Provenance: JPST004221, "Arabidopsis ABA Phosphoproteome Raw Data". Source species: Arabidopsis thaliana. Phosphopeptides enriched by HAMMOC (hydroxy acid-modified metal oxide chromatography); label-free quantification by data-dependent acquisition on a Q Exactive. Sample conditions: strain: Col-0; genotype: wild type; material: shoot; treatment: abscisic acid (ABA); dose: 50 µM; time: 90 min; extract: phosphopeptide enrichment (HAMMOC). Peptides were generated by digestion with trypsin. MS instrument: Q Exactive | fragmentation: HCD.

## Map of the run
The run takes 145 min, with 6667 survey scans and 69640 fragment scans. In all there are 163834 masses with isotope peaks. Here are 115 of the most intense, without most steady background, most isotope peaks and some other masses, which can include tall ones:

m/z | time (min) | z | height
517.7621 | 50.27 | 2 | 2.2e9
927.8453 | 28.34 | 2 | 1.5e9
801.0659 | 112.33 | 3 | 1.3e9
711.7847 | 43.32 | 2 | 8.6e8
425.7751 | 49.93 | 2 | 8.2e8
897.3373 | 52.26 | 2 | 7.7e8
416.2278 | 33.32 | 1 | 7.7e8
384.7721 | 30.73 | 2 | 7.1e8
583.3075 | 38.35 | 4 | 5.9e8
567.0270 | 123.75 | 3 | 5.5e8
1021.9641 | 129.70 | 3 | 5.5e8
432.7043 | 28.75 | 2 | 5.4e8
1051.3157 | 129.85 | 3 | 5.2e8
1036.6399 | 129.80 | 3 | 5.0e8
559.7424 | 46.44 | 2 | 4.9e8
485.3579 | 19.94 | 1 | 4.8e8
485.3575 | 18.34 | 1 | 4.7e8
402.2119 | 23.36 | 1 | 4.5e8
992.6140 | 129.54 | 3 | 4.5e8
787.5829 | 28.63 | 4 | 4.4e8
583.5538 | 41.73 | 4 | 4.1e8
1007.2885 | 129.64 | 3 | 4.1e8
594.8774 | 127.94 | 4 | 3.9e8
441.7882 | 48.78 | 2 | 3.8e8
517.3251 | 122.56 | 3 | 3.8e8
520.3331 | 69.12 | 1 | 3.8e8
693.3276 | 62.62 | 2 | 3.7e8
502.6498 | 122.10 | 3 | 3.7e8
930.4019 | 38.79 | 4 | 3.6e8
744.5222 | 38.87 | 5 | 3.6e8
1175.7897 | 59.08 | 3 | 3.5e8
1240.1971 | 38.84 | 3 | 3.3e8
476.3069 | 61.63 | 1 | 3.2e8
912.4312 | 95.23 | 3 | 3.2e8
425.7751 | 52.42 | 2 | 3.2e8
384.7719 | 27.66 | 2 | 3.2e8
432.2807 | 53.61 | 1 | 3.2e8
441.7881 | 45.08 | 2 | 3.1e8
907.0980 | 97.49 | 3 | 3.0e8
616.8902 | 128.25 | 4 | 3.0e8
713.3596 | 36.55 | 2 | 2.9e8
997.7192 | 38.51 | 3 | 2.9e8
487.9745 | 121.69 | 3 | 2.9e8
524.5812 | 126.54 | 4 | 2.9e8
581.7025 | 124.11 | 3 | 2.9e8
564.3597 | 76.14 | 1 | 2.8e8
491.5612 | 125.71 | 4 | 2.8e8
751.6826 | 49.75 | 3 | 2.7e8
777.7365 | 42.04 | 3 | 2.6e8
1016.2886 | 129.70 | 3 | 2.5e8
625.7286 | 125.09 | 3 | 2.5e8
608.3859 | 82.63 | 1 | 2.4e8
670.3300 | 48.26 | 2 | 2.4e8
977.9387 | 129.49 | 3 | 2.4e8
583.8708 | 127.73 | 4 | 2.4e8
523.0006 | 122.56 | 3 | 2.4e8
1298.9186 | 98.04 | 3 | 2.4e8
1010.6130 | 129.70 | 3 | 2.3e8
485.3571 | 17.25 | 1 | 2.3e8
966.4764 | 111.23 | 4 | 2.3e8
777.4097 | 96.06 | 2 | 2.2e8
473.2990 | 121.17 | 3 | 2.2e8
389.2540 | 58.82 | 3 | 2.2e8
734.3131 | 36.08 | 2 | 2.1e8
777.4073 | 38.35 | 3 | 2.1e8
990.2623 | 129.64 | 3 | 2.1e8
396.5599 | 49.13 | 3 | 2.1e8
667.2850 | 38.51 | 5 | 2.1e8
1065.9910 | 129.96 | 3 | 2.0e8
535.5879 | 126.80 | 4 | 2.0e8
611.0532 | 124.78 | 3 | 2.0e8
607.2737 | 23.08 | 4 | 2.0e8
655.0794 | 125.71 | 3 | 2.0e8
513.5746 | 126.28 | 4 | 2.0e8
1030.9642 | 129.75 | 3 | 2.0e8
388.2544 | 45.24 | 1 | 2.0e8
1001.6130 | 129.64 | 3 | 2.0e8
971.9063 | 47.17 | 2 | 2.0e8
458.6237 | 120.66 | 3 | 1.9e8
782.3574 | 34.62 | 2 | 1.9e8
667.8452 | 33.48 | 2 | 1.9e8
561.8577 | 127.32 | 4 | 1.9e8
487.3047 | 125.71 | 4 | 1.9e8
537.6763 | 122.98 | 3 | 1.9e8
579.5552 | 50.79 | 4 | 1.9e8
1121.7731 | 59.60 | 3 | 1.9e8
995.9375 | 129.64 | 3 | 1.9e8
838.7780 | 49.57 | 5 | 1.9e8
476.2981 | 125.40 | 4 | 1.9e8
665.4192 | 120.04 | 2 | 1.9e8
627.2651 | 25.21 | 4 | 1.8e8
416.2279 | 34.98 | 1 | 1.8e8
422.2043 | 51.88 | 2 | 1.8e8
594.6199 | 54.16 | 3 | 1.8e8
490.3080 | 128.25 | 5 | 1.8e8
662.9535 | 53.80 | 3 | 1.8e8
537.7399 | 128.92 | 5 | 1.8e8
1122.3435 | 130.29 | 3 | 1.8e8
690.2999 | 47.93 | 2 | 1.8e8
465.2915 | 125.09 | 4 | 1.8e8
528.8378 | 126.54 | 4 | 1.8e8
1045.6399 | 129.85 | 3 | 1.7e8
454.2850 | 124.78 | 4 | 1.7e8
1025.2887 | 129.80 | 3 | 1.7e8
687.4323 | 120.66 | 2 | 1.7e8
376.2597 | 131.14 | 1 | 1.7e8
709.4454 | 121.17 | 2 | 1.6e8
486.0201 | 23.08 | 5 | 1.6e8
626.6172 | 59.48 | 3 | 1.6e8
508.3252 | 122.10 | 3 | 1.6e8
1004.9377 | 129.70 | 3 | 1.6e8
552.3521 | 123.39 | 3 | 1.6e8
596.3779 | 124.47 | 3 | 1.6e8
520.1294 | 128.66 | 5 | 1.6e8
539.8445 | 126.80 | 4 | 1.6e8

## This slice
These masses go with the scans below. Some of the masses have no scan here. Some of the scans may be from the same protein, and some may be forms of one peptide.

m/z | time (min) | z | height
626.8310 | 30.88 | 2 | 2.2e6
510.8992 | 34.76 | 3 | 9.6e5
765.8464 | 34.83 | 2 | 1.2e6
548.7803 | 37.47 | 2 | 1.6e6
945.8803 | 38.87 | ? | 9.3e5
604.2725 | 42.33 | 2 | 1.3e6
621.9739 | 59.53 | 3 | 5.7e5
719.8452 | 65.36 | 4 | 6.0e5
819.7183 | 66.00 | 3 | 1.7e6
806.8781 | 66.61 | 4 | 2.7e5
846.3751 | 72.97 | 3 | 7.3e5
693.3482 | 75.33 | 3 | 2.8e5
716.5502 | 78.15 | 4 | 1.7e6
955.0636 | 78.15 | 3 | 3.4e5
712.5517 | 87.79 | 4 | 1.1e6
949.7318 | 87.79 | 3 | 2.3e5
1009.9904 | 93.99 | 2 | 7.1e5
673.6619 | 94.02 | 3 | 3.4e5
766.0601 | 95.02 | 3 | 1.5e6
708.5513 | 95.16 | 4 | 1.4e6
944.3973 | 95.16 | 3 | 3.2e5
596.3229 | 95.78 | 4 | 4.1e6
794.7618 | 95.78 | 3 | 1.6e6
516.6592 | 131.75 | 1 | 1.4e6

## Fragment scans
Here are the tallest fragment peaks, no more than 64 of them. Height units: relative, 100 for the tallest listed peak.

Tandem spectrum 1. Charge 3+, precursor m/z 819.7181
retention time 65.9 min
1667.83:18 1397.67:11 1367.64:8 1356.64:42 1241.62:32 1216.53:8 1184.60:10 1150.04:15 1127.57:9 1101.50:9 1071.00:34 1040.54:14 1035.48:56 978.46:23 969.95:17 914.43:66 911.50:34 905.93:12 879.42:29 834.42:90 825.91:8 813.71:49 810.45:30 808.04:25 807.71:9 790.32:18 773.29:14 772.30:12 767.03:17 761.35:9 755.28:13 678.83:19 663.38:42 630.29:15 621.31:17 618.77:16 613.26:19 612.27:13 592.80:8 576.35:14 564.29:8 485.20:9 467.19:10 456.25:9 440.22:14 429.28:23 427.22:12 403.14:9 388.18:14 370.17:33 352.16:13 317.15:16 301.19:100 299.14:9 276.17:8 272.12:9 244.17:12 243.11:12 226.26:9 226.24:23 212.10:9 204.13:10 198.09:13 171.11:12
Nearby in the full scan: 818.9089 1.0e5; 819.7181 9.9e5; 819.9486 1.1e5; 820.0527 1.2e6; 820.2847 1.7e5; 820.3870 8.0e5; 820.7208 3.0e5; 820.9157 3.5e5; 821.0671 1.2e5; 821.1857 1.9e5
Explained peaks:
204.13	y2 +GK
301.19	y3 +P
429.28	y4 +K
576.35	y5 +F
663.38	y6 +S
810.45	y7 +F
911.50	y8 +T
456.25	y8++
1040.54	y9 +E
1127.57	y10 +S
564.29	y10++
1184.60	y11 +G
592.80	y11++
1241.62	y12 +G
621.31	y12++
1356.64	y13 +D
678.83	y13++
1667.83	y16 +PTI
834.42	y16++
914.43	y17++ +C(cam)
978.46	y18++ +Q
1035.48	y19++ +N
1071.00	y20++ +A
1150.04	y22++ +GT
767.03	y22+++
317.15	b4
388.18	b5 +A
630.29	b7 +NQ
790.32	b8 +C(cam)
1101.50	b11 +PTI
1216.53	b12 +D
905.93	y17-NH3++
969.95	y18-NH3++
198.09	b3-H2O
299.14	b4-H2O
370.17	b5-H2O
485.20	b6-NH3
612.27	b7-H2O
613.26	b7-NH3
772.30	b8-H2O
773.29	b8-NH3
813.71	precursor-H2O+++
243.11	int. NQ
276.17	int. FK
403.14	int. NQC(cam)
427.22	int. PTID
Call: GTGTANQC(cam)PTIDGGSETFSFKPGK
Posterior probability: 99%
Other possibilities: none

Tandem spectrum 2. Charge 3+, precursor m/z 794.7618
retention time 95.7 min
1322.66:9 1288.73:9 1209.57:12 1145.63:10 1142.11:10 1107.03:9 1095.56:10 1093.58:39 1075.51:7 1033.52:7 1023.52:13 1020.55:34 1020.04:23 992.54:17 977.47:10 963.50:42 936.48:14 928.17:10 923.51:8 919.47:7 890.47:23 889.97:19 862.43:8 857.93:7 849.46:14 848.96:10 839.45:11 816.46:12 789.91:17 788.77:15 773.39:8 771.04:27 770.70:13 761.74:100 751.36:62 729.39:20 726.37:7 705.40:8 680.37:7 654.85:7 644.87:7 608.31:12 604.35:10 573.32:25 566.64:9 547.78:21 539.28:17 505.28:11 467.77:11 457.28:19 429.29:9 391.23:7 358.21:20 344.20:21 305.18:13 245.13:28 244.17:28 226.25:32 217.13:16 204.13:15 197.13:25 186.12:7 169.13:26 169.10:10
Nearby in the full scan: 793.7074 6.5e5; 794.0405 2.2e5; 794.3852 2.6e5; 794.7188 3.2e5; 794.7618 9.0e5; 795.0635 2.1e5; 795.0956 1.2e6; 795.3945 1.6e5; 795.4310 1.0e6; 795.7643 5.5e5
Explained peaks:
204.13	y2 +GK
305.18	y3 +T
539.28	y5 +SF
751.36	y7 +PD
936.48	y9 +GK
547.78	y11++ +AS
1209.57	y12 +D
1322.66	y13 +L
789.91	y15++ +KQ
839.45	y16++ +V
889.97	y17++ +T
963.50	y18++ +F
1020.04	y19++ +L
1093.58	y20++ +F
729.39	y20+++
1142.11	y21++ +P
761.74	y21+++
197.13	b2 +VP
344.20	b3 +F
457.28	b4 +L
604.35	b5 +F
705.40	b6 +T
1288.73	b11
644.87	b11++
816.46	b15++
186.12	y2-H2O
862.43	y8-NH3
169.13	a2
429.29	a4
217.13	int. PF-CO
245.13	int. PF
358.21	int. PFL
505.28	int. PFLF
890.47	y17++ iso1
Call: VPFLFTVKQLDASGKPDSFTGK
Posterior probability: 99%
Other possibilities: none

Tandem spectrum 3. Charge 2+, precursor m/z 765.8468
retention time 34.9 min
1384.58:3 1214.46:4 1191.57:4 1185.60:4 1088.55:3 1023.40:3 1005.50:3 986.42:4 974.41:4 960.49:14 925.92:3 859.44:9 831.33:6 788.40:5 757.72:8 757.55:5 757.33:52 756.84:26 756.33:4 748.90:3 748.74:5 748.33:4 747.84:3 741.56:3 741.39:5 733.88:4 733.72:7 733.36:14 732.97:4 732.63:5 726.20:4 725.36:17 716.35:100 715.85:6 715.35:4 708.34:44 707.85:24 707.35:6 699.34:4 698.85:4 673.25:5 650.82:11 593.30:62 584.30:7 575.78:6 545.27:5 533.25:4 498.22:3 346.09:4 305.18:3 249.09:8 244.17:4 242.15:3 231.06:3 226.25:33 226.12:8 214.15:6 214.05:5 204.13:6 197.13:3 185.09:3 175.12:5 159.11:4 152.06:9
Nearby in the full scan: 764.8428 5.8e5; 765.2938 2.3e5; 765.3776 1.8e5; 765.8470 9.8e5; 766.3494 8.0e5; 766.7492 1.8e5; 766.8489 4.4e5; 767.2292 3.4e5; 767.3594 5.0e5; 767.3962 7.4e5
Explained peaks:
204.13	y2 +GK
305.18	y3 +T
831.33	y7
242.15	b2 +QL
1384.58	b13
733.36	y7-H3PO4
1005.50	y10-H3PO4
1191.57	y12-H3PO4
498.22	b5-NH3
214.15	a2
756.84	precursor-H2O++
757.33	precursor-NH3++
Call: QLDASGKPDS(ph)FTGK
Posterior probability: 85%
Other possibilities: none

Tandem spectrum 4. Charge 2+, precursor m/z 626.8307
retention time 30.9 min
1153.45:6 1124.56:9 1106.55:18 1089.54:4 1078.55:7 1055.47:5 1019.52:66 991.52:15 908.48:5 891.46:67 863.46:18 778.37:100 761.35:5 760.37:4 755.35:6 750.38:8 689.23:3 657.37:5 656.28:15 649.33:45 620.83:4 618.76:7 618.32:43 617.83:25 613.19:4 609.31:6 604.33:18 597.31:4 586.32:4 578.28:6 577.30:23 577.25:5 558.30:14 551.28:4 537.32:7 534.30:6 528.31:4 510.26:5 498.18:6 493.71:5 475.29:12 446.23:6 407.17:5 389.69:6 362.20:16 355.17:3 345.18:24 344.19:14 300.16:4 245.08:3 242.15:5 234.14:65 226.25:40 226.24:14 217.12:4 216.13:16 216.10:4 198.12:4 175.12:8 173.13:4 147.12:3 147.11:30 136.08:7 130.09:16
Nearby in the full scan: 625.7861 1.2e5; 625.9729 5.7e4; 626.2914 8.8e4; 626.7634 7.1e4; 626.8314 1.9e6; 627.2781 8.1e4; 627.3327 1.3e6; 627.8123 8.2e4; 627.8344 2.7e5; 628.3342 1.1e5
Explained peaks:
147.11	y1 +K
234.14	y2 +S
362.20	y3 +Q
475.29	y4 +I
604.33	y5 +E
534.30	b4
649.33	b5 +D
778.37	b6 +E
389.69	b6++
891.46	b7 +I
446.23	b7++
1019.52	b8 +Q
510.26	b8++
1106.55	b9 +S
130.09	y1-NH3
216.13	y2-H2O
217.12	y2-NH3
344.19	y3-H2O
345.18	y3-NH3
586.32	y5-H2O
760.37	b6-H2O
761.35	b6-NH3
750.38	a6
863.46	a7
991.52	a8
1078.55	a9
617.83	precursor-H2O++
618.32	precursor-NH3++
216.10	int. QS
242.15	int. IQ
245.08	int. DE
136.08	imm(Y)
Call: RLTYDEIQSK
Posterior probability: 99%
Other possibilities: none

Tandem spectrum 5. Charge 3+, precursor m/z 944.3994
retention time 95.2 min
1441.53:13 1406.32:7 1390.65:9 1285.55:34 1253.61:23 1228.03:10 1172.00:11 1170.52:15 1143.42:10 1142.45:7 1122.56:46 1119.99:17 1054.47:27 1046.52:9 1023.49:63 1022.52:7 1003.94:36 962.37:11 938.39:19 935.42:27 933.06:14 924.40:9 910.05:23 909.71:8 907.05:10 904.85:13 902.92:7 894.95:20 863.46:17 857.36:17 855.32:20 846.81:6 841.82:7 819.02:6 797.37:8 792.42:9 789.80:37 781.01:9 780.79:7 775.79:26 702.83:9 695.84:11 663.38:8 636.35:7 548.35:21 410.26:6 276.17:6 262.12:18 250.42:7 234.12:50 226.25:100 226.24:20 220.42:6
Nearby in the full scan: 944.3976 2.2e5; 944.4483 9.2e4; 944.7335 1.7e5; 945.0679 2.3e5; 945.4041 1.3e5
Explained peaks:
548.35	y4
663.38	y5 +D
792.42	y6 +E
863.46	y7 +A
1023.49	y8 +C(cam)
1122.56	y9 +V
1253.61	y10 +M
1390.65	y11 +H
695.84	y11++
935.42	y16++
1003.94	y17++ +H
1054.47	y18++ +T
1119.99	y19++ +M
1170.52	y20++ +T
1228.03	y21++ +D
819.02	y21+++
1285.55	y22++ +D
857.36	y22+++
262.12	b2 +NF
962.37	b8
1441.53	b13
789.80	b14++ +H
855.32	b15++ +M
904.85	b16++ +V
780.79	b14-H2O++
846.81	b15-NH3++
234.12	a2
938.39	precursor-H2O+++
Call: NFDDTMTHGGYSDHMVC(cam)AEDFIIR
Posterior probability: 99%
Other possibilities: none

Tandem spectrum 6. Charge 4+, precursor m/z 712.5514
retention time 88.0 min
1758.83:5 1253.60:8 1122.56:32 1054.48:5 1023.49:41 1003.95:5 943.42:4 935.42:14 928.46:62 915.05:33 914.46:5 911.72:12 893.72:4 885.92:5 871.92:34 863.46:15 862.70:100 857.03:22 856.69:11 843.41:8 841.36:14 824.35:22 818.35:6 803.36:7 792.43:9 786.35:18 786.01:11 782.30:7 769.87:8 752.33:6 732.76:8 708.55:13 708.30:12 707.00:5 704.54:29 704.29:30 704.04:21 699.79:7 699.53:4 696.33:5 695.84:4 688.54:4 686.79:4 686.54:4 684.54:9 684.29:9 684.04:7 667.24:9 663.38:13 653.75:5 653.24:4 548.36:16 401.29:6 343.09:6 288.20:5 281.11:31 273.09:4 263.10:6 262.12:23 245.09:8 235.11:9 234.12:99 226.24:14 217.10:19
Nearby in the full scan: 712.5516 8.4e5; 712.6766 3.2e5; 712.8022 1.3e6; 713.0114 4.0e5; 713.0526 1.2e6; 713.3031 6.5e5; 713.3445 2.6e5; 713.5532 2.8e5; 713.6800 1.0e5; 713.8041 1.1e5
Relative to scan 5, this peptide measures about 16.00 Da heavier. Shared peaks include that scan's y7, y8, y9, y10, y11++, y16++, y17++ and y18++. Moved by the same mass, divided by the ion's charge: that scan's y21+++ to 824.35, y22+++ to 862.70.
Explained peaks:
288.20	y2 +IR
401.29	y3 +I
548.36	y4 +F
663.38	y5 +D
792.43	y6 +E
863.46	y7 +A
1023.49	y8 +C(cam)
1122.56	y9 +V
1253.60	y10 +M
695.84	y11++ +H
935.42	y16++
1003.95	y17++ +H
1054.48	y18++ +T
752.33	y19+++ +M(ox)
786.01	y20+++ +T
824.35	y21+++ +D
862.70	y22+++ +D
911.72	y23+++ +F
684.04	y23++++
262.12	b2 +NF
245.09	b2-NH3
234.12	a2
708.30	precursor-NH3++++
235.11	int. FD-CO
263.10	int. FD
684.29	y23++++ iso1
684.54	y23++++ iso2
696.33	y11++ iso1
708.55	precursor-NH3++++ iso1
786.35	y20+++ iso1
Call: NFDDTM(ox)THGGYSDHMVC(cam)AEDFIIR
Posterior probability: 99%
Other possibilities: none

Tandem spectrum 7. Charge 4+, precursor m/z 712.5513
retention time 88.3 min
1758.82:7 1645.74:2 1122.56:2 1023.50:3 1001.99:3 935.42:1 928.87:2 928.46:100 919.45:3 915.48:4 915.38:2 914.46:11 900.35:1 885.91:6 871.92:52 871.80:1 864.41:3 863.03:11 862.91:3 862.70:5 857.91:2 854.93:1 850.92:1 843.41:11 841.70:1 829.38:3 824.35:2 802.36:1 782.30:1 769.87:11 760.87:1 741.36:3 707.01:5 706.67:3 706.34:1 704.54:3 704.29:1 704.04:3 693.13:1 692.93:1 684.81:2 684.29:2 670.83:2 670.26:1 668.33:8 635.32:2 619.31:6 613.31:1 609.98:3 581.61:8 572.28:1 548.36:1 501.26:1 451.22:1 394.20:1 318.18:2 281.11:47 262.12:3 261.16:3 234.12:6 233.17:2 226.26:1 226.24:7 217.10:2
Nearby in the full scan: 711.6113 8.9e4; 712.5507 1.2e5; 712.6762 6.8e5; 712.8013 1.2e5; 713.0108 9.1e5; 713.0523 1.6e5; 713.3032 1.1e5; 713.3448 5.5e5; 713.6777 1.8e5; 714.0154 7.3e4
Same precursor as scan 6 and at about the same time. The peaks in common include scan 6's b2, y4, y8, y9, y16++, y21+++ and y22+++.
Explained peaks:
548.36	y4
1023.50	y8
1122.56	y9 +V
935.42	y16++
824.35	y21+++
862.70	y22+++ +D
262.12	b2 +NF
234.12	a2
863.03	y22+++ iso1
Call: NFDDTM(ox)THGGYSDHMVC(cam)AEDFIIR
Posterior probability: 80%
Other possibilities: NFDDTMTHGGYSDHM(ox)VC(cam)AEDFIIR (prob. 10%)
Positional isomers that this scan does not fully resolve.

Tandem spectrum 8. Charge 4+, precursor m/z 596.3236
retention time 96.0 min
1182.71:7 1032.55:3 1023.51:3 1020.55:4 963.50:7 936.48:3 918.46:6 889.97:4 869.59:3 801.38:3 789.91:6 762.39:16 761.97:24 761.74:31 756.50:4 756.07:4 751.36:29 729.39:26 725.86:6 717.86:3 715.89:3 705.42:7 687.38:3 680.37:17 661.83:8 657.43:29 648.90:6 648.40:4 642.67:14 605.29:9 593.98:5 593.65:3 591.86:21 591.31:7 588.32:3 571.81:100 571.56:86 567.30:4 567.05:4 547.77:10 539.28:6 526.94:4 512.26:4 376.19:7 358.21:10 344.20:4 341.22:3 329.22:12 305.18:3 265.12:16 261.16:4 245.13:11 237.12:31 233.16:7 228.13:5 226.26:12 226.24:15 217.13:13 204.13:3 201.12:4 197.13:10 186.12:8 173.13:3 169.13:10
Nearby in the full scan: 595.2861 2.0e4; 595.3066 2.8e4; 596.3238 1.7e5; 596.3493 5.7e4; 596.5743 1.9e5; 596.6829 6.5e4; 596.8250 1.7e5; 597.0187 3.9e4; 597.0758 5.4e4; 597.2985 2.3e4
The same neutral mass as scan 2, at another charge and at about the same time. Shared peaks include that scan's y7, y9, y11++, y15++, y17++, y18++, y20+++ and y21+++.
Explained peaks:
204.13	y2 +GK
305.18	y3 +T
539.28	y5 +SF
751.36	y7 +PD
376.19	y7++
936.48	y9 +GK
1023.51	y10 +S
512.26	y10++
547.77	y11++ +A
605.29	y12++ +D
661.83	y13++ +L
725.86	y14++ +Q
789.91	y15++ +K
526.94	y15+++
889.97	y17++ +TV
593.65	y17+++
963.50	y18++ +F
642.67	y18+++
680.37	y19+++ +L
729.39	y20+++ +F
761.74	y21+++ +P
571.56	y21++++
197.13	b2 +VP
344.20	b3 +F
186.12	y2-H2O
918.46	y9-H2O
687.38	b6-H2O
169.13	a2
329.22	int. TVK
358.21	int. PFL
571.81	y21++++ iso1
593.98	y17+++ iso1
Call: VPFLFTVKQLDASGKPDSFTGK
Posterior probability: 99%
Other possibilities: none

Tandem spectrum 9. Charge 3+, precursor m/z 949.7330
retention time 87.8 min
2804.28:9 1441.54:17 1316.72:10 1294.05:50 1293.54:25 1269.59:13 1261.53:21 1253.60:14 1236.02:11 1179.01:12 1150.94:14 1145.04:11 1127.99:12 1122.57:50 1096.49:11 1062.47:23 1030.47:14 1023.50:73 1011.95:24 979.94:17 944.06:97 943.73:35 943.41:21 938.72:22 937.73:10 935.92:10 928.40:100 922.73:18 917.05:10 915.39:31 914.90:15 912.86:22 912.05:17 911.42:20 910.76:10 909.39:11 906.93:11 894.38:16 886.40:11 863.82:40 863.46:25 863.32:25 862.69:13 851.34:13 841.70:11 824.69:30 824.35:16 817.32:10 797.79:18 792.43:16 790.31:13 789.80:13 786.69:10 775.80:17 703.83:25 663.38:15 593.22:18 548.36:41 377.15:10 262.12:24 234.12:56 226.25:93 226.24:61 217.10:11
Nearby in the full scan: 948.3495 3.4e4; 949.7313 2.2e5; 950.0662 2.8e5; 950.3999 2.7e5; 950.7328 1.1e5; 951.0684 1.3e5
The same neutral mass as scan 6, in a different charge state and at about the same time. A modification may sit on another residue here, which would move the fragments between the two sites. Recurring here: scan 6's b2, y4, y5, y6, y7, y8, y9 and y21+++.
Explained peaks:
548.36	y4
663.38	y5 +D
792.43	y6 +E
863.46	y7 +A
1023.50	y8 +C(cam)
1122.57	y9 +V
1269.59	y10 +M(ox)
703.83	y11++ +H
886.40	y14++ +YSD
914.90	y15++ +G
943.41	y16++ +G
1011.95	y17++ +H
1062.47	y18++ +T
1127.99	y19++ +M
1236.02	y21++ +DT
824.35	y21+++
1293.54	y22++ +D
262.12	b2 +NF
377.15	b3 +D
593.22	b5 +DT
1441.54	b13
789.80	b14++ +H
863.32	b15++ +M(ox)
912.86	b16++ +V
911.42	y16-CH4SO++
979.94	y17-CH4SO++
1030.47	y18-CH4SO++
234.12	a2
928.40	precursor-CH4SO+++
943.73	precursor-H2O+++
944.06	precursor-NH3+++
790.31	b14++ iso1
824.69	y21+++ iso1
863.82	b15++ iso1
1294.05	y22++ iso1
Call: NFDDTMTHGGYSDHM(ox)VC(cam)AEDFIIR
Posterior probability: 99%
Other possibilities: none

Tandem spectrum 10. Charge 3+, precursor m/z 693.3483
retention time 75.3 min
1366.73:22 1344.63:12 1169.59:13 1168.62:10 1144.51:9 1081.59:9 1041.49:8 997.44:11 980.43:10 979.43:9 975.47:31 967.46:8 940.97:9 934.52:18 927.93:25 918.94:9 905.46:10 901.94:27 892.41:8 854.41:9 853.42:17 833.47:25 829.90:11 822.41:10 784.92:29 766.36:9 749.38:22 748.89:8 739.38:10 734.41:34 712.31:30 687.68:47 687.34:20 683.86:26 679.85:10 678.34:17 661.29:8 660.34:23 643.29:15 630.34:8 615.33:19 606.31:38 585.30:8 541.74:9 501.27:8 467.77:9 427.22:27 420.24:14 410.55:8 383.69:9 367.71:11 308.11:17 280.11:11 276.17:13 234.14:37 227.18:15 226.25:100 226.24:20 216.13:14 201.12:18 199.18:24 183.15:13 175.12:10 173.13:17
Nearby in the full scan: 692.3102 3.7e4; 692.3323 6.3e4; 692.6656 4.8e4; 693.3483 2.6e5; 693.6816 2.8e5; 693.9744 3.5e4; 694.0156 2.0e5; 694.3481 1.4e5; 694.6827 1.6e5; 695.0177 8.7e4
Explained peaks:
234.14	y2 +SK
420.24	y4 +SV
606.31	y6 +AD
734.41	y7 +K
367.71	y7++
833.47	y8 +V
934.52	y9 +T
467.77	y9++
1081.59	y10 +F
1168.62	y11 +S
1366.73	y13 +PT
683.86	y13++
901.94	y16++ +C(cam)FE
975.47	y17++ +F
276.17	b2 +KF
712.31	b5 +C(cam)FE
997.44	b8 +PTS
1144.51	b9 +F
1344.63	b11 +TV
829.90	b14++ +KAD
216.13	y2-H2O
739.38	y14-H2O++
892.41	b7-H2O
979.43	b8-H2O
687.34	precursor-H2O+++
687.68	precursor-NH3+++
173.13	int. TV-CO
201.12	int. TV
280.11	int. FC(cam)-CO
308.11	int. FC(cam)
980.43	b8-H2O iso1
Call: KFC(cam)FEPTSFTVKADSVSK
Posterior probability: 99%
Other possibilities: none

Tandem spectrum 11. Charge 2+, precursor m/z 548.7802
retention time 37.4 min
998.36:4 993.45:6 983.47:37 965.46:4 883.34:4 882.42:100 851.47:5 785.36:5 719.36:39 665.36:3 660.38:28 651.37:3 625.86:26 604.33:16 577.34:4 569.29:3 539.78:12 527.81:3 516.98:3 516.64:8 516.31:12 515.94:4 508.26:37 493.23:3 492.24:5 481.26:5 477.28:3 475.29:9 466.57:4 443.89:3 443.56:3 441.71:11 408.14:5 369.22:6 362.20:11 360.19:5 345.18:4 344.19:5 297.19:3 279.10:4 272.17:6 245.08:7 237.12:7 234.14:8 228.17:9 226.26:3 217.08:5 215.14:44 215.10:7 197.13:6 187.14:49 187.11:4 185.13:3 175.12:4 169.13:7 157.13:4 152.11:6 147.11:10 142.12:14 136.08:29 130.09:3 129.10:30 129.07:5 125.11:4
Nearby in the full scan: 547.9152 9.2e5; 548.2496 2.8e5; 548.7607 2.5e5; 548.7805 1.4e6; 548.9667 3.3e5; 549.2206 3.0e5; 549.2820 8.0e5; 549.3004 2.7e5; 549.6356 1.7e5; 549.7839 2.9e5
Against scan 4, the neutral mass is about 156.10 Da lighter. Recurring here: that scan's y1, y2, y3, y4 and y5. Shifted by that mass: that scan's b5 to 493.23 (b4 here).
Explained peaks:
147.11	y1 +K
234.14	y2 +S
362.20	y3 +Q
475.29	y4 +I
604.33	y5 +E
719.36	y6 +D
882.42	y7 +Y
441.71	y7++
983.47	y8 +T
492.24	y8++
215.14	b2 +LT
493.23	b4 +YD
129.10	y1-H2O
130.09	y1-NH3
344.19	y3-H2O
345.18	y3-NH3
965.46	y8-H2O
197.13	b2-H2O
360.19	b3-H2O
187.14	a2
539.78	precursor-H2O++
217.08	int. DE-CO
245.08	int. DE
279.10	int. YD
408.14	int. YDE
136.08	imm(Y)
Call: LTYDEIQSK
Posterior probability: 99%
Other possibilities: none

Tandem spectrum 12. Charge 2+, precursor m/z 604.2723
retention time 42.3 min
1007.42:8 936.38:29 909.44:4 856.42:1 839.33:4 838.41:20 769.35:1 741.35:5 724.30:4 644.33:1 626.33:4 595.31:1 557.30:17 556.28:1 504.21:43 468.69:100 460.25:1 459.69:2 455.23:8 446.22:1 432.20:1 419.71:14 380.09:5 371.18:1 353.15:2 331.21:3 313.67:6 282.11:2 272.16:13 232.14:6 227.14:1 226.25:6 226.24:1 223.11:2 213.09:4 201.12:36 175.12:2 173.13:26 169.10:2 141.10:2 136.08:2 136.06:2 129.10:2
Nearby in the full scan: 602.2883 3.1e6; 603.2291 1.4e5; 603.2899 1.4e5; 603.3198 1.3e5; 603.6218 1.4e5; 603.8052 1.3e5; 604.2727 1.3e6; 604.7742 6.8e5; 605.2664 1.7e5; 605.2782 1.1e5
Explained peaks:
175.12	y1 +R
232.14	y2 +G
331.21	y3 +V
460.25	y4 +E
557.30	y5 +P
724.30	y6 +S(ph)
839.33	y7 +D
936.38	y8 +P
468.69	y8++
1007.42	y9 +A
504.21	y9++
201.12	b2 +SL
272.16	b3 +A
626.33	y6-H3PO4
313.67	y6-H3PO4++
741.35	y7-H3PO4
371.18	y7-H3PO4++
838.41	y8-H3PO4
419.71	y8-H3PO4++
459.69	y8-H2O++
909.44	y9-H3PO4
455.23	y9-H3PO4++
173.13	a2
141.10	int. AP-CO
169.10	int. AP
213.09	int. PD
380.09	int. PDS(ph)
Call: SLAPDS(ph)PEVGR
Posterior probability: 99%
Other possibilities: none

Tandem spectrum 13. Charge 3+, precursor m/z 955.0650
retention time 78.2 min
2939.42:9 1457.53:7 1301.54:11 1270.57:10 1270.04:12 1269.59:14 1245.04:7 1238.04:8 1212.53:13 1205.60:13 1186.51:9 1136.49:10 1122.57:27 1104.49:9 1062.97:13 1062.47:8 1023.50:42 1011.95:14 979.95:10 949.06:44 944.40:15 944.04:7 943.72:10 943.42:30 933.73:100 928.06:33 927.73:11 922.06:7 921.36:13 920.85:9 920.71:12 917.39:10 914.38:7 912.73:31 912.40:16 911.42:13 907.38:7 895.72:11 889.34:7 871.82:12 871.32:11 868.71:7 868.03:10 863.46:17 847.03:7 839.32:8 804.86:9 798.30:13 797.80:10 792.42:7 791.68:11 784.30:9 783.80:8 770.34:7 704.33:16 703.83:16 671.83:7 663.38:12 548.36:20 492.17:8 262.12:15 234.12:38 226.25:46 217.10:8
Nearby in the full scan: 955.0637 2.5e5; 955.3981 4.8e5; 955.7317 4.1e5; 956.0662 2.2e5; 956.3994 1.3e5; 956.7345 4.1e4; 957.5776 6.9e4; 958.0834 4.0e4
Relative to scan 9, this peptide measures about 16.00 Da heavier. The peaks in common include scan 9's y7, y8, y9, y10, y11++, y16++, y17++ and y18++. Shifted by that mass, divided by the ion's charge: that scan's b13 to 1457.53, b14++ to 797.80, b15++ to 871.32, b16++ to 920.85, y22++ to 1301.54.
Explained peaks:
548.36	y4
663.38	y5 +D
792.42	y6 +E
863.46	y7 +A
1023.50	y8 +C(cam)
1122.57	y9 +V
1269.59	y10 +M(ox)
703.83	y11++ +H
804.86	y13++ +SD
943.42	y16++ +GGY
1011.95	y17++ +H
1062.47	y18++ +T
1186.51	y20++ +TM(ox)
1301.54	y22++ +DD
868.03	y22+++
262.12	b2 +NF
492.17	b4 +DD
1457.53	b13
797.80	b14++ +H
871.32	b15++ +M(ox)
920.85	b16++ +V
1205.60	y10-CH4SO
671.83	y11-CH4SO++
911.42	y16-CH4SO++
979.95	y17-CH4SO++
234.12	a2
933.73	precursor-CH4SO+++
949.06	precursor-H2O+++
704.33	y11++ iso1
798.30	b14++ iso1
1062.97	y18++ iso1
Call: NFDDTM(ox)THGGYSDHM(ox)VC(cam)AEDFIIR
Posterior probability: 99%
Other possibilities: none

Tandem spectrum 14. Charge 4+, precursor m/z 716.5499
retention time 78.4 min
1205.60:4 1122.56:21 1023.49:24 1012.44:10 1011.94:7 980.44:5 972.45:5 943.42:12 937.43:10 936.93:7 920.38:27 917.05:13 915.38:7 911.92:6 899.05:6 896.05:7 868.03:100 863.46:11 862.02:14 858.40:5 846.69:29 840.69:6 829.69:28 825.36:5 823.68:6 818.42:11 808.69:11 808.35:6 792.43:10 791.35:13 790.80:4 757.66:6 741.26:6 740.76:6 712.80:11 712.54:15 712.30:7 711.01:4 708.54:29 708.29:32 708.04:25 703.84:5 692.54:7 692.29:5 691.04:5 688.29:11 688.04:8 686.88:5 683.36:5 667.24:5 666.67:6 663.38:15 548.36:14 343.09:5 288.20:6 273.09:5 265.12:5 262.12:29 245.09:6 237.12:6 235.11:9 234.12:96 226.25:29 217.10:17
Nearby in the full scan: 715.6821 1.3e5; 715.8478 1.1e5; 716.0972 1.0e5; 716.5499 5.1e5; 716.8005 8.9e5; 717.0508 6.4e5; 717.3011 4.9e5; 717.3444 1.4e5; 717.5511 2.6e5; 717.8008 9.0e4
The same neutral mass as scan 13, in a different charge state and at about the same time. Recurring here: that scan's y6, y7, y8, y9, y11++, y16++, y17++ and y22+++.
Explained peaks:
288.20	y2 +IR
548.36	y4 +FI
663.38	y5 +D
792.43	y6 +E
863.46	y7 +A
1023.49	y8 +C(cam)
1122.56	y9 +V
703.84	y11++ +HM(ox)
943.42	y16++
1011.94	y17++ +H
757.66	y19+++ +M(ox)T
791.35	y20+++ +T
829.69	y21+++ +D
868.03	y22+++ +D
917.05	y23+++ +F
688.04	y23++++
262.12	b2 +NF
1205.60	y10-CH4SO
245.09	b2-NH3
234.12	a2
712.30	precursor-NH3++++
688.29	y23++++ iso1
712.54	precursor-NH3++++ iso1
712.80	precursor-NH3++++ iso2
1012.44	y17++ iso1
Call: NFDDTM(ox)THGGYSDHM(ox)VC(cam)AEDFIIR
Posterior probability: 99%
Other possibilities: none

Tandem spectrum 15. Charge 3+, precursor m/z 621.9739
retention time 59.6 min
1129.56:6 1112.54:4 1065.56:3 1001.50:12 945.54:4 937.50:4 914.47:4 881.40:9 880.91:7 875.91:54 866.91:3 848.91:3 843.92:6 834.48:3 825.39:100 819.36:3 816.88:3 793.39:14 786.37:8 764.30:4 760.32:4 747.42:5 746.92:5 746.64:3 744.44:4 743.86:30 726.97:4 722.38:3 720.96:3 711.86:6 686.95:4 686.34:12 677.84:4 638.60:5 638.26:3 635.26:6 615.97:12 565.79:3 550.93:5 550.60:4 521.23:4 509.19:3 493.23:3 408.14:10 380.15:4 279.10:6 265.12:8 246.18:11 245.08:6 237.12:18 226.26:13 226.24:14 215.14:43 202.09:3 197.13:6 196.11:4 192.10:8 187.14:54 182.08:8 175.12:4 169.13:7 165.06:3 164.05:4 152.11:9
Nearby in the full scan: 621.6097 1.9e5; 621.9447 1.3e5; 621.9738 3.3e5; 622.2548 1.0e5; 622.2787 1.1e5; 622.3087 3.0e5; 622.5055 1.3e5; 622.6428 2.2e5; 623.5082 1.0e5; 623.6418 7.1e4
Compared with scan 11, the neutral mass is about 767.35 Da heavier. Recurring here: scan 11's b2 and b4. Shifted by that mass, divided by the ion's charge: scan 11's y1 to 914.47 (y7 here), y2 to 1001.50 (y8 here), y3 to 1129.56 (y9 here), y7++ to 825.39 (y13++ here), y8++ to 875.91 (y14++ here).
Explained peaks:
246.18	y2 +VK
786.37	y6
914.47	y7 +K
1001.50	y8 +S
1129.56	y9 +Q
686.34	y11++ +EI
743.86	y12++ +D
825.39	y13++ +Y
550.60	y13+++
875.91	y14++ +T
215.14	b2 +LT
493.23	b4 +YD
937.50	y8-CH4SO
1065.56	y9-CH4SO
1112.54	y9-NH3
711.86	y12-CH4SO++
793.39	y13-CH4SO++
816.88	y13-NH3++
843.92	y14-CH4SO++
866.91	y14-H2O++
197.13	b2-H2O
187.14	a2
615.97	precursor-H2O+++
237.12	int. TY-CO
245.08	int. DE
265.12	int. TY
279.10	int. YD
380.15	int. TYD
408.14	int. YDE
509.19	int. TYDE
521.23	int. YDEI
550.93	y13+++ iso1
Call: LTYDEIQSKTYM(ox)EVK
Posterior probability: 99%
Other possibilities: none

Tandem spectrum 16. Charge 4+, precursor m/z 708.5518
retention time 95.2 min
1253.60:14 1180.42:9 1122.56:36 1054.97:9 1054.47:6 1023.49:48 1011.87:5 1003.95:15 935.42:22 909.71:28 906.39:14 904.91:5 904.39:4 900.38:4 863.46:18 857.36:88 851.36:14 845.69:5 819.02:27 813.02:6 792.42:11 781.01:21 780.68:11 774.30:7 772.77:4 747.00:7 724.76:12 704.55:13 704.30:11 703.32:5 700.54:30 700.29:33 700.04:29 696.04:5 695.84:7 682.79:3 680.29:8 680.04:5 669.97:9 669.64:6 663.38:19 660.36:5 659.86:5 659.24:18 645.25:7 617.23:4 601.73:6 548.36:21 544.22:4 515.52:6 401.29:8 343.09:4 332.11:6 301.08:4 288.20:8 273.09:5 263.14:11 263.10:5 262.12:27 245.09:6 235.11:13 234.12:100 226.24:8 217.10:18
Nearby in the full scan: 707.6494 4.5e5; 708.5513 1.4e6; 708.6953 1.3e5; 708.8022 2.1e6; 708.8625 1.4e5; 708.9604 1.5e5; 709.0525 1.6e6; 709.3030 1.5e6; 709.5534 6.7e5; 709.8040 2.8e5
The same neutral mass as scan 5, at another charge and at about the same time. The peaks in common include scan 5's y8, y9, y10, y16++, y17++, y18++, y21+++ and y22+++.
Explained peaks:
288.20	y2 +IR
401.29	y3 +I
548.36	y4 +F
663.38	y5 +D
792.42	y6 +E
863.46	y7 +A
1023.49	y8 +C(cam)
1122.56	y9 +V
1253.60	y10 +M
935.42	y16++
1003.95	y17++ +H
669.64	y17+++
1054.47	y18++ +T
703.32	y18+++
747.00	y19+++ +M
780.68	y20+++ +T
819.02	y21+++ +D
857.36	y22+++ +D
906.39	y23+++ +F
680.04	y23++++
262.12	b2 +NF
245.09	b2-NH3
1011.87	b18-NH3++
234.12	a2
704.30	precursor-NH3++++
235.11	int. FD-CO
263.10	int. FD
332.11	int. DDT
669.97	y17+++ iso1
680.29	y23++++ iso1
781.01	y20+++ iso1
1054.97	y18++ iso1
Call: NFDDTMTHGGYSDHMVC(cam)AEDFIIR
Posterior probability: 99%
Other possibilities: none

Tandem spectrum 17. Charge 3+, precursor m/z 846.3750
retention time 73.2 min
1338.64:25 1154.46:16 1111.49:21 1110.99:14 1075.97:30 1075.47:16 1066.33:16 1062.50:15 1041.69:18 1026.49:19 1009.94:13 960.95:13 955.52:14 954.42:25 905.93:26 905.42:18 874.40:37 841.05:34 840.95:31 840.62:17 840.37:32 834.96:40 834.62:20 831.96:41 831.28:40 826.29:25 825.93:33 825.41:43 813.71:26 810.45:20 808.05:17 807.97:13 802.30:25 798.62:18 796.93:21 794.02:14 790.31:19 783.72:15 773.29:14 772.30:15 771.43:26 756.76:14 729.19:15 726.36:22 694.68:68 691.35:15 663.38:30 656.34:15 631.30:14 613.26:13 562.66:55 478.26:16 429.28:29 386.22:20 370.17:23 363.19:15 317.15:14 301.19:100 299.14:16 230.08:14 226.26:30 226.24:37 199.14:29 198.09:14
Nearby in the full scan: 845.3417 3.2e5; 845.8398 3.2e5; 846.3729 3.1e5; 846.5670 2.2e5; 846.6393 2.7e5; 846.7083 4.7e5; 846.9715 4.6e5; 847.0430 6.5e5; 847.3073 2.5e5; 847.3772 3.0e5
Against scan 1, the neutral mass is about 79.97 Da heavier. Recurring here: scan 1's b4, b8, y3, y4, y6 and y7. Moved by the same mass, divided by the ion's charge: that scan's y16++ to 874.40, y17++ to 954.42, y19++ to 1075.47, y20++ to 1110.99.
Explained peaks:
301.19	y3 +PGK
429.28	y4 +K
663.38	y6 +SF
810.45	y7 +F
874.40	y16++
954.42	y17++ +C(cam)
1075.47	y19++ +NQ
1110.99	y20++ +A
317.15	b4
790.31	b8
1338.64	y13-H3PO4
726.36	y14-H3PO4++
825.41	y16-H3PO4++
905.42	y17-H3PO4++
1009.94	y18-NH3++
1026.49	y19-H3PO4++
198.09	b3-H2O
299.14	b4-H2O
370.17	b5-H2O
613.26	b7-NH3
772.30	b8-H2O
773.29	b8-NH3
813.71	precursor-H3PO4+++
840.37	precursor-H2O+++
230.08	int. DGG
905.93	y17-H3PO4++ iso1
1075.97	y19++ iso1
1111.49	y20++ iso1
Call: GTGTANQC(cam)PTIDGGS(ph)ETFSFKPGK
Posterior probability: 55%
Other possibilities: GTGTANQC(cam)PTIDGGSET(ph)FSFKPGK (prob. 30%)
Positional isomers that this scan does not fully resolve.

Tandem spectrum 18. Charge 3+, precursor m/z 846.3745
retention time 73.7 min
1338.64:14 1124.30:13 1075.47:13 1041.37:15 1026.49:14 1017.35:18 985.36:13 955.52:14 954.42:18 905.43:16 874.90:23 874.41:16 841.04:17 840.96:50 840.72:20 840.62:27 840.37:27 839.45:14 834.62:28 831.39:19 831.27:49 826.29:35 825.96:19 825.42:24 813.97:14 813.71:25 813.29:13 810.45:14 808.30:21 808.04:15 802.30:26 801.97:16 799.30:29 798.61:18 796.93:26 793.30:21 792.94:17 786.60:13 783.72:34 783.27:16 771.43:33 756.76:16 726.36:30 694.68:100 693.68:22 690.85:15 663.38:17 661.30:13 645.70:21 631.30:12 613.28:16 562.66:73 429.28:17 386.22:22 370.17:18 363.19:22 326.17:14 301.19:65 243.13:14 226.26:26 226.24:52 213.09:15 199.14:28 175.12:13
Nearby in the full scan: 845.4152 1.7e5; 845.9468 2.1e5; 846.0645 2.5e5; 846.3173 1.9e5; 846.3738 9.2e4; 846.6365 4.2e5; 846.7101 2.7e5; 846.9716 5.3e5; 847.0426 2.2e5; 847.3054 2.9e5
Compared with scan 1, this peptide measures about 79.97 Da heavier. Recurring here: scan 1's y3, y4, y6 and y7. Moved by the same mass, divided by the ion's charge: scan 1's y12++ to 661.30, y16++ to 874.41, y17++ to 954.42, y19++ to 1075.47.
Explained peaks:
301.19	y3 +PGK
429.28	y4 +K
663.38	y6 +SF
810.45	y7 +F
661.30	y12++
874.41	y16++
954.42	y17++ +C(cam)
1075.47	y19++ +NQ
1338.64	y13-H3PO4
726.36	y14-H3PO4++
825.42	y16-H3PO4++
905.43	y17-H3PO4++
1026.49	y19-H3PO4++
370.17	b5-H2O
813.71	precursor-H3PO4+++
840.37	precursor-H2O+++
Call: GTGTANQC(cam)PTIDGGS(ph)ETFSFKPGK
Posterior probability: 55%
Other possibilities: GTGTANQC(cam)PTIDGGSET(ph)FSFKPGK (prob. 30%)
Positional isomers that this scan does not fully resolve.

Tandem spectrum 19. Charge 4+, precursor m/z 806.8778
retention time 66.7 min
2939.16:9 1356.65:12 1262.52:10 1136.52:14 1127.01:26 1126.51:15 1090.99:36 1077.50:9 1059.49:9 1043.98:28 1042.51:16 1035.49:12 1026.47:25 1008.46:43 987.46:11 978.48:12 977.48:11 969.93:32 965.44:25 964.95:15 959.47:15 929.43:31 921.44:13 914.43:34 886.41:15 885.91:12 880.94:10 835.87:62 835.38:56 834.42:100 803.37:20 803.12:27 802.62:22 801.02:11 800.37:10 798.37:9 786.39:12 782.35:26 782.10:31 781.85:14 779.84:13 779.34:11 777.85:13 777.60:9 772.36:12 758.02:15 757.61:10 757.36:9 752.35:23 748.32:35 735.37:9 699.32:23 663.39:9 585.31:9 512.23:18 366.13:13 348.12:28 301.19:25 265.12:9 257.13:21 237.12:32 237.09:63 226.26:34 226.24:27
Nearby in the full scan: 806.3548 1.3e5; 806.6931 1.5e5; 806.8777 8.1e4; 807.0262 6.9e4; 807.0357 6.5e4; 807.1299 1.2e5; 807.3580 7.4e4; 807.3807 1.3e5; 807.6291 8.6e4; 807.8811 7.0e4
Against scan 1, this peptide measures about 767.35 Da heavier. Shared peaks include that scan's y3, y6, y13, y16++, y17++ and y19++.
Explained peaks:
301.19	y3 +PGK
663.39	y6 +SFK
1356.65	y13
735.37	y14++ +I
834.42	y16++ +PT
914.43	y17++ +C(cam)
1035.49	y19++ +NQ
987.46	y28+++
265.12	b2 +TY
699.32	b13++
779.34	b14++ +C(cam)
965.44	b9-H2O
237.12	a2
802.62	precursor-NH3++++
779.84	b14++ iso1
Call: TYM(ox)EVKGTGTANQC(cam)PTIDGGSETFSFKPGK
Posterior probability: 90%
Other possibilities: none

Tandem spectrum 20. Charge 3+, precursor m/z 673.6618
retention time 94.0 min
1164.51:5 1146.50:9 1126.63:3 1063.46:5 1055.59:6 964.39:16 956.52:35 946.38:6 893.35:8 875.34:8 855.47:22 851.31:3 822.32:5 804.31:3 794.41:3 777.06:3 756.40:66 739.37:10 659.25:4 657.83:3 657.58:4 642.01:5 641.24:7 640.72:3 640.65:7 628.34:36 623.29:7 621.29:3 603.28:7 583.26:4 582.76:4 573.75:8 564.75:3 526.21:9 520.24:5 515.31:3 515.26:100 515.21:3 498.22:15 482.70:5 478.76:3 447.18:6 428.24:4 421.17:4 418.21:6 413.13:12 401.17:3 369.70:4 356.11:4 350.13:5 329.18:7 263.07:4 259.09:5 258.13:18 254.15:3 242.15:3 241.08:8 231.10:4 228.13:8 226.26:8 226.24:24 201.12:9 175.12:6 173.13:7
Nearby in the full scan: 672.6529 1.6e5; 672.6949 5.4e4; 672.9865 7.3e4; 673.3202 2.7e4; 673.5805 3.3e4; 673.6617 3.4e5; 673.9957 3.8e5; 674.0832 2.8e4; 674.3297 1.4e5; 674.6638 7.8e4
Explained peaks:
175.12	y1 +R
418.21	y4 +GGE
515.26	y5 +P
258.13	y5++
628.34	y6 +L
756.40	y7 +Q
855.47	y8 +V
428.24	y8++
956.52	y9 +T
478.76	y9++
1055.59	y10 +V
1126.63	y11 +A
259.09	b2 +EE
659.25	b6
822.32	b7 +Y
893.35	b8 +A
964.39	b9 +A
1063.46	b10 +V
1164.51	b11 +T
739.37	y7-NH3
369.70	y7-H2O++
241.08	b2-H2O
356.11	b3-H2O
413.13	b4-H2O
526.21	b5-H2O
641.24	b6-H2O
804.31	b7-H2O
875.34	b8-H2O
946.38	b9-H2O
1146.50	b11-H2O
231.10	a2
173.13	int. VT-CO
201.12	int. VT
228.13	int. VQ
242.15	int. QL
329.18	int. TVQ
350.13	int. DYA
401.17	int. DGID
421.17	int. DYAA
Call: EEDGIDYAAVTVQLPGGER
Posterior probability: 99%
Other possibilities: none

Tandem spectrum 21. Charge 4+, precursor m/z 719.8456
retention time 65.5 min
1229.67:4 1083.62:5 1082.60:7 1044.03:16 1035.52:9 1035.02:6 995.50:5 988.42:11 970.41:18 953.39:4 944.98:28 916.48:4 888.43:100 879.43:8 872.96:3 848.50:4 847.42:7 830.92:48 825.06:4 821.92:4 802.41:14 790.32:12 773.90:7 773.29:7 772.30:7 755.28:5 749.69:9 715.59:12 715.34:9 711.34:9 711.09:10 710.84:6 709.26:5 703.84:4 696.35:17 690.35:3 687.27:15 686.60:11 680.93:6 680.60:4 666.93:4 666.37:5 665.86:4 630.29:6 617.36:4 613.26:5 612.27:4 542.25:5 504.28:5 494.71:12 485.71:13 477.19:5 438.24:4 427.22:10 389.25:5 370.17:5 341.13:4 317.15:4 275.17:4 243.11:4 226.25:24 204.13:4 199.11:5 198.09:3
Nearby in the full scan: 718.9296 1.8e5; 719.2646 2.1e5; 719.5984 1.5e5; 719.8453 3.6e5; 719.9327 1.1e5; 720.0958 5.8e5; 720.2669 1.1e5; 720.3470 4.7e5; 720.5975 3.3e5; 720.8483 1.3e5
Compared with scan 1, the neutral mass is about 419.22 Da heavier. The peaks in common include scan 1's b4, b7, b8 and y2. Shifted by that mass, divided by the ion's charge: that scan's y4 to 848.50 (y8 here), y6 to 1082.60 (y10 here), y7 to 1229.67 (y11 here), y8++ to 665.86 (y12++ here), y10++ to 773.90 (y14++ here).
Explained peaks:
204.13	y2 +GK
275.17	y3 +A
438.24	y4 +Y
848.50	y8
1082.60	y10 +SF
1229.67	y11 +F
665.86	y12++ +T
773.90	y14++ +SE
802.41	y15++ +G
830.92	y16++ +G
888.43	y17++ +D
944.98	y18++ +I
995.50	y19++ +T
1044.03	y20++ +P
696.35	y20+++
749.69	y21+++ +C(cam)
317.15	b4
630.29	b7 +ANQ
790.32	b8 +C(cam)
988.42	b10 +PT
821.92	y16-H2O++
879.43	y17-H2O++
1035.02	y20-H2O++
198.09	b3-H2O
370.17	b5-H2O
612.27	b7-H2O
613.26	b7-NH3
772.30	b8-H2O
773.29	b8-NH3
970.41	b10-H2O
715.34	precursor-H2O++++
715.59	precursor-NH3++++
199.11	int. PT
243.11	int. NQ
427.22	int. PTID
666.37	y12++ iso1
1035.52	y20-H2O++ iso1
Call: GTGTANQC(cam)PTIDGGSETFSFKPGKYAGK
Posterior probability: 99%
Other possibilities: none

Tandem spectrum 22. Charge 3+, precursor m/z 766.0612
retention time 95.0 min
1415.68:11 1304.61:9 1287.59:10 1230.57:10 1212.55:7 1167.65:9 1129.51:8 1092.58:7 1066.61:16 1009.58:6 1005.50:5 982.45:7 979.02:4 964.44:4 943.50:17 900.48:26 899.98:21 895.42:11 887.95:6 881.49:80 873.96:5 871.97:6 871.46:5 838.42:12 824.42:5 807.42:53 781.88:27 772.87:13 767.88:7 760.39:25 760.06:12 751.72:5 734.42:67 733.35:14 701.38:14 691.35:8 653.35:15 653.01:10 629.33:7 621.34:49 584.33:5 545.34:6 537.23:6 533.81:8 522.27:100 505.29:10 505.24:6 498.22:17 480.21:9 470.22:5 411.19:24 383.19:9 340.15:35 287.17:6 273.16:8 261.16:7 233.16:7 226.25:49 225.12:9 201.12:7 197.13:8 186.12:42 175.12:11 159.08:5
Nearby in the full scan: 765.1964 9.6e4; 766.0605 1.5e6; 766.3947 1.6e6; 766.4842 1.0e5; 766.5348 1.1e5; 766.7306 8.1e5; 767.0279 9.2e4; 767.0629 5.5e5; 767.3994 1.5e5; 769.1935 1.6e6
Explained peaks:
175.12	y1 +R
522.27	y4 +PSY
621.34	y5 +V
734.42	y6 +L
881.49	y7 +F
1009.58	y8 +K
505.29	y8++
1066.61	y9 +G
533.81	y9++
1167.65	y10 +T
584.33	y10++
701.38	y12++ +SF
807.42	y14++ +PD
871.46	y15++ +K
899.98	y16++ +G
943.50	y17++ +S
979.02	y18++ +A
653.01	y18+++
691.35	y19+++ +D
225.12	b2 +(pyro)-QL
340.15	b3 +D
411.19	b4 +A
498.22	b5 +S
895.42	b9
982.45	b10 +S
1129.51	b11 +F
1230.57	b12 +T
1287.59	b13 +G
1415.68	b14 +K
781.88	b15++ +F
838.42	b16++ +L
887.95	b17++ +V
505.24	y4-NH3
480.21	b5-H2O
537.23	b6-H2O
964.44	b10-H2O
1212.55	b12-H2O
772.87	b15-H2O++
197.13	a2
383.19	a4
470.22	a5
760.06	precursor-H2O+++
760.39	precursor-NH3+++
159.08	int. AS
186.12	int. GK
233.16	int. FL-CO
261.16	int. FL
273.16	int. SGK
287.17	int. TGK
653.35	y18+++ iso1
871.97	y15++ iso1
900.48	y16++ iso1
Call: (pyro)-QLDASGKPDSFTGKFLVPSYR
Posterior probability: 99%
Other possibilities: none

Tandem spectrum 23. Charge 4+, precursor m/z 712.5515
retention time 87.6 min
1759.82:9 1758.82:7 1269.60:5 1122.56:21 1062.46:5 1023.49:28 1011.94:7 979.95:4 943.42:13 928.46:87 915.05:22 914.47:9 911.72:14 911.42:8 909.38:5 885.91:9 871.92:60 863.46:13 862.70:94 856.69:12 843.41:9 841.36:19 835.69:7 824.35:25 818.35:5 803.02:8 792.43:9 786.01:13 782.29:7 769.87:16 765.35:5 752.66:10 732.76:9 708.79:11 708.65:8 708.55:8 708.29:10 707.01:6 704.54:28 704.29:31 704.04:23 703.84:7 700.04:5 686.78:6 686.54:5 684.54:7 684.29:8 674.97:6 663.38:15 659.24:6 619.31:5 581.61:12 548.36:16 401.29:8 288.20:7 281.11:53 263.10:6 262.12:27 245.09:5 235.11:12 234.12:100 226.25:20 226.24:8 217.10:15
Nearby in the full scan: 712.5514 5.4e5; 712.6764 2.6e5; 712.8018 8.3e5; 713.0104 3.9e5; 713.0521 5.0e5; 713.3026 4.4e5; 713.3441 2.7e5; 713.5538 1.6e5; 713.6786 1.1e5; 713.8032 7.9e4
The same neutral mass as scan 9, at another charge and at about the same time. Recurring here: that scan's y7, y8, y9, y10, y16++, y17++, y18++ and y21+++.
Explained peaks:
288.20	y2 +IR
401.29	y3 +I
548.36	y4 +F
663.38	y5 +D
792.43	y6 +E
863.46	y7 +A
1023.49	y8 +C(cam)
1122.56	y9 +V
1269.60	y10 +M(ox)
943.42	y16++
1011.94	y17++ +H
674.97	y17+++
1062.46	y18++ +T
708.65	y18+++
786.01	y20+++ +TM
824.35	y21+++ +D
862.70	y22+++ +D
911.72	y23+++ +F
262.12	b2 +NF
911.42	y16-CH4SO++
979.95	y17-CH4SO++
245.09	b2-NH3
234.12	a2
708.29	precursor-NH3++++
235.11	int. FD-CO
263.10	int. FD
708.55	precursor-NH3++++ iso1
708.79	precursor-NH3++++ iso2
Call: NFDDTMTHGGYSDHM(ox)VC(cam)AEDFIIR
Posterior probability: 99%
Other possibilities: none

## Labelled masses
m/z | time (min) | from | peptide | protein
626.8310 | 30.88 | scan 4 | RLTYDEIQSK | PSBO1 (or a close relative)
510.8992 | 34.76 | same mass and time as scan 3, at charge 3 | QLDASGKPDS(ph)FTGK | PSBO1
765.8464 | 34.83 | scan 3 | QLDASGKPDS(ph)FTGK | PSBO1
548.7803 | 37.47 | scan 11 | LTYDEIQSK | PSBO1 (or a close relative)
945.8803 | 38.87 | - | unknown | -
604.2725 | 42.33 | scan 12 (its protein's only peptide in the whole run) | SLAPDS(ph)PEVGR | ATM (rests on one peptide)
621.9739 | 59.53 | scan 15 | LTYDEIQSKTYM(ox)EVK | PSBO1 (or a close relative)
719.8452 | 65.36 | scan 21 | GTGTANQC(cam)PTIDGGSETFSFKPGKYAGK | PSBO1
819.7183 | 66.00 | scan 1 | GTGTANQC(cam)PTIDGGSETFSFKPGK | PSBO1
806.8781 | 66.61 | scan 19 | TYM(ox)EVKGTGTANQC(cam)PTIDGGSETFSFKPGK | PSBO1
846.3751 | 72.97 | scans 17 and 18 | GTGTANQC(cam)PTIDGGS(ph)ETFSFKPGK (site uncertain) | PSBO1
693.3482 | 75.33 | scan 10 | KFC(cam)FEPTSFTVKADSVSK | PSBO1 (or a close relative)
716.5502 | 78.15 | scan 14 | NFDDTM(ox)THGGYSDHM(ox)VC(cam)AEDFIIR | CAD7
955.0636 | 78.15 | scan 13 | NFDDTM(ox)THGGYSDHM(ox)VC(cam)AEDFIIR | CAD7
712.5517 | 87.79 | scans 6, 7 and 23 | NFDDTM(ox)THGGYSDHMVC(cam)AEDFIIR | CAD7
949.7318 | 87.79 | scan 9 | NFDDTMTHGGYSDHM(ox)VC(cam)AEDFIIR | CAD7
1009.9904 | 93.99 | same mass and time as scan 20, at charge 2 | EEDGIDYAAVTVQLPGGER | PSBO1 (or a close relative)
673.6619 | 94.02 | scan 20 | EEDGIDYAAVTVQLPGGER | PSBO1 (or a close relative)
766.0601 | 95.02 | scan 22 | (pyro)-QLDASGKPDSFTGKFLVPSYR | PSBO1
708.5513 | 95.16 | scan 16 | NFDDTMTHGGYSDHMVC(cam)AEDFIIR | CAD7
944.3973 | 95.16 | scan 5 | NFDDTMTHGGYSDHMVC(cam)AEDFIIR | CAD7
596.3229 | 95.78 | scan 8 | VPFLFTVKQLDASGKPDSFTGK | PSBO1
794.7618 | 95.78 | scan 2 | VPFLFTVKQLDASGKPDSFTGK | PSBO1
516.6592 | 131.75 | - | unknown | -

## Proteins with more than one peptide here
- Scans 1, 2, 3, 4, 8, 10, 11, 15, 17, 18, 19, 20, 21 and 22: 11 peptides of Oxygen-evolving enhancer protein 1-1, chloroplastic (PSBO1, P23321). These scans cover residues 91-152 and 190-237 of its 332 residues. 5 of the peptides could also come from a close relative.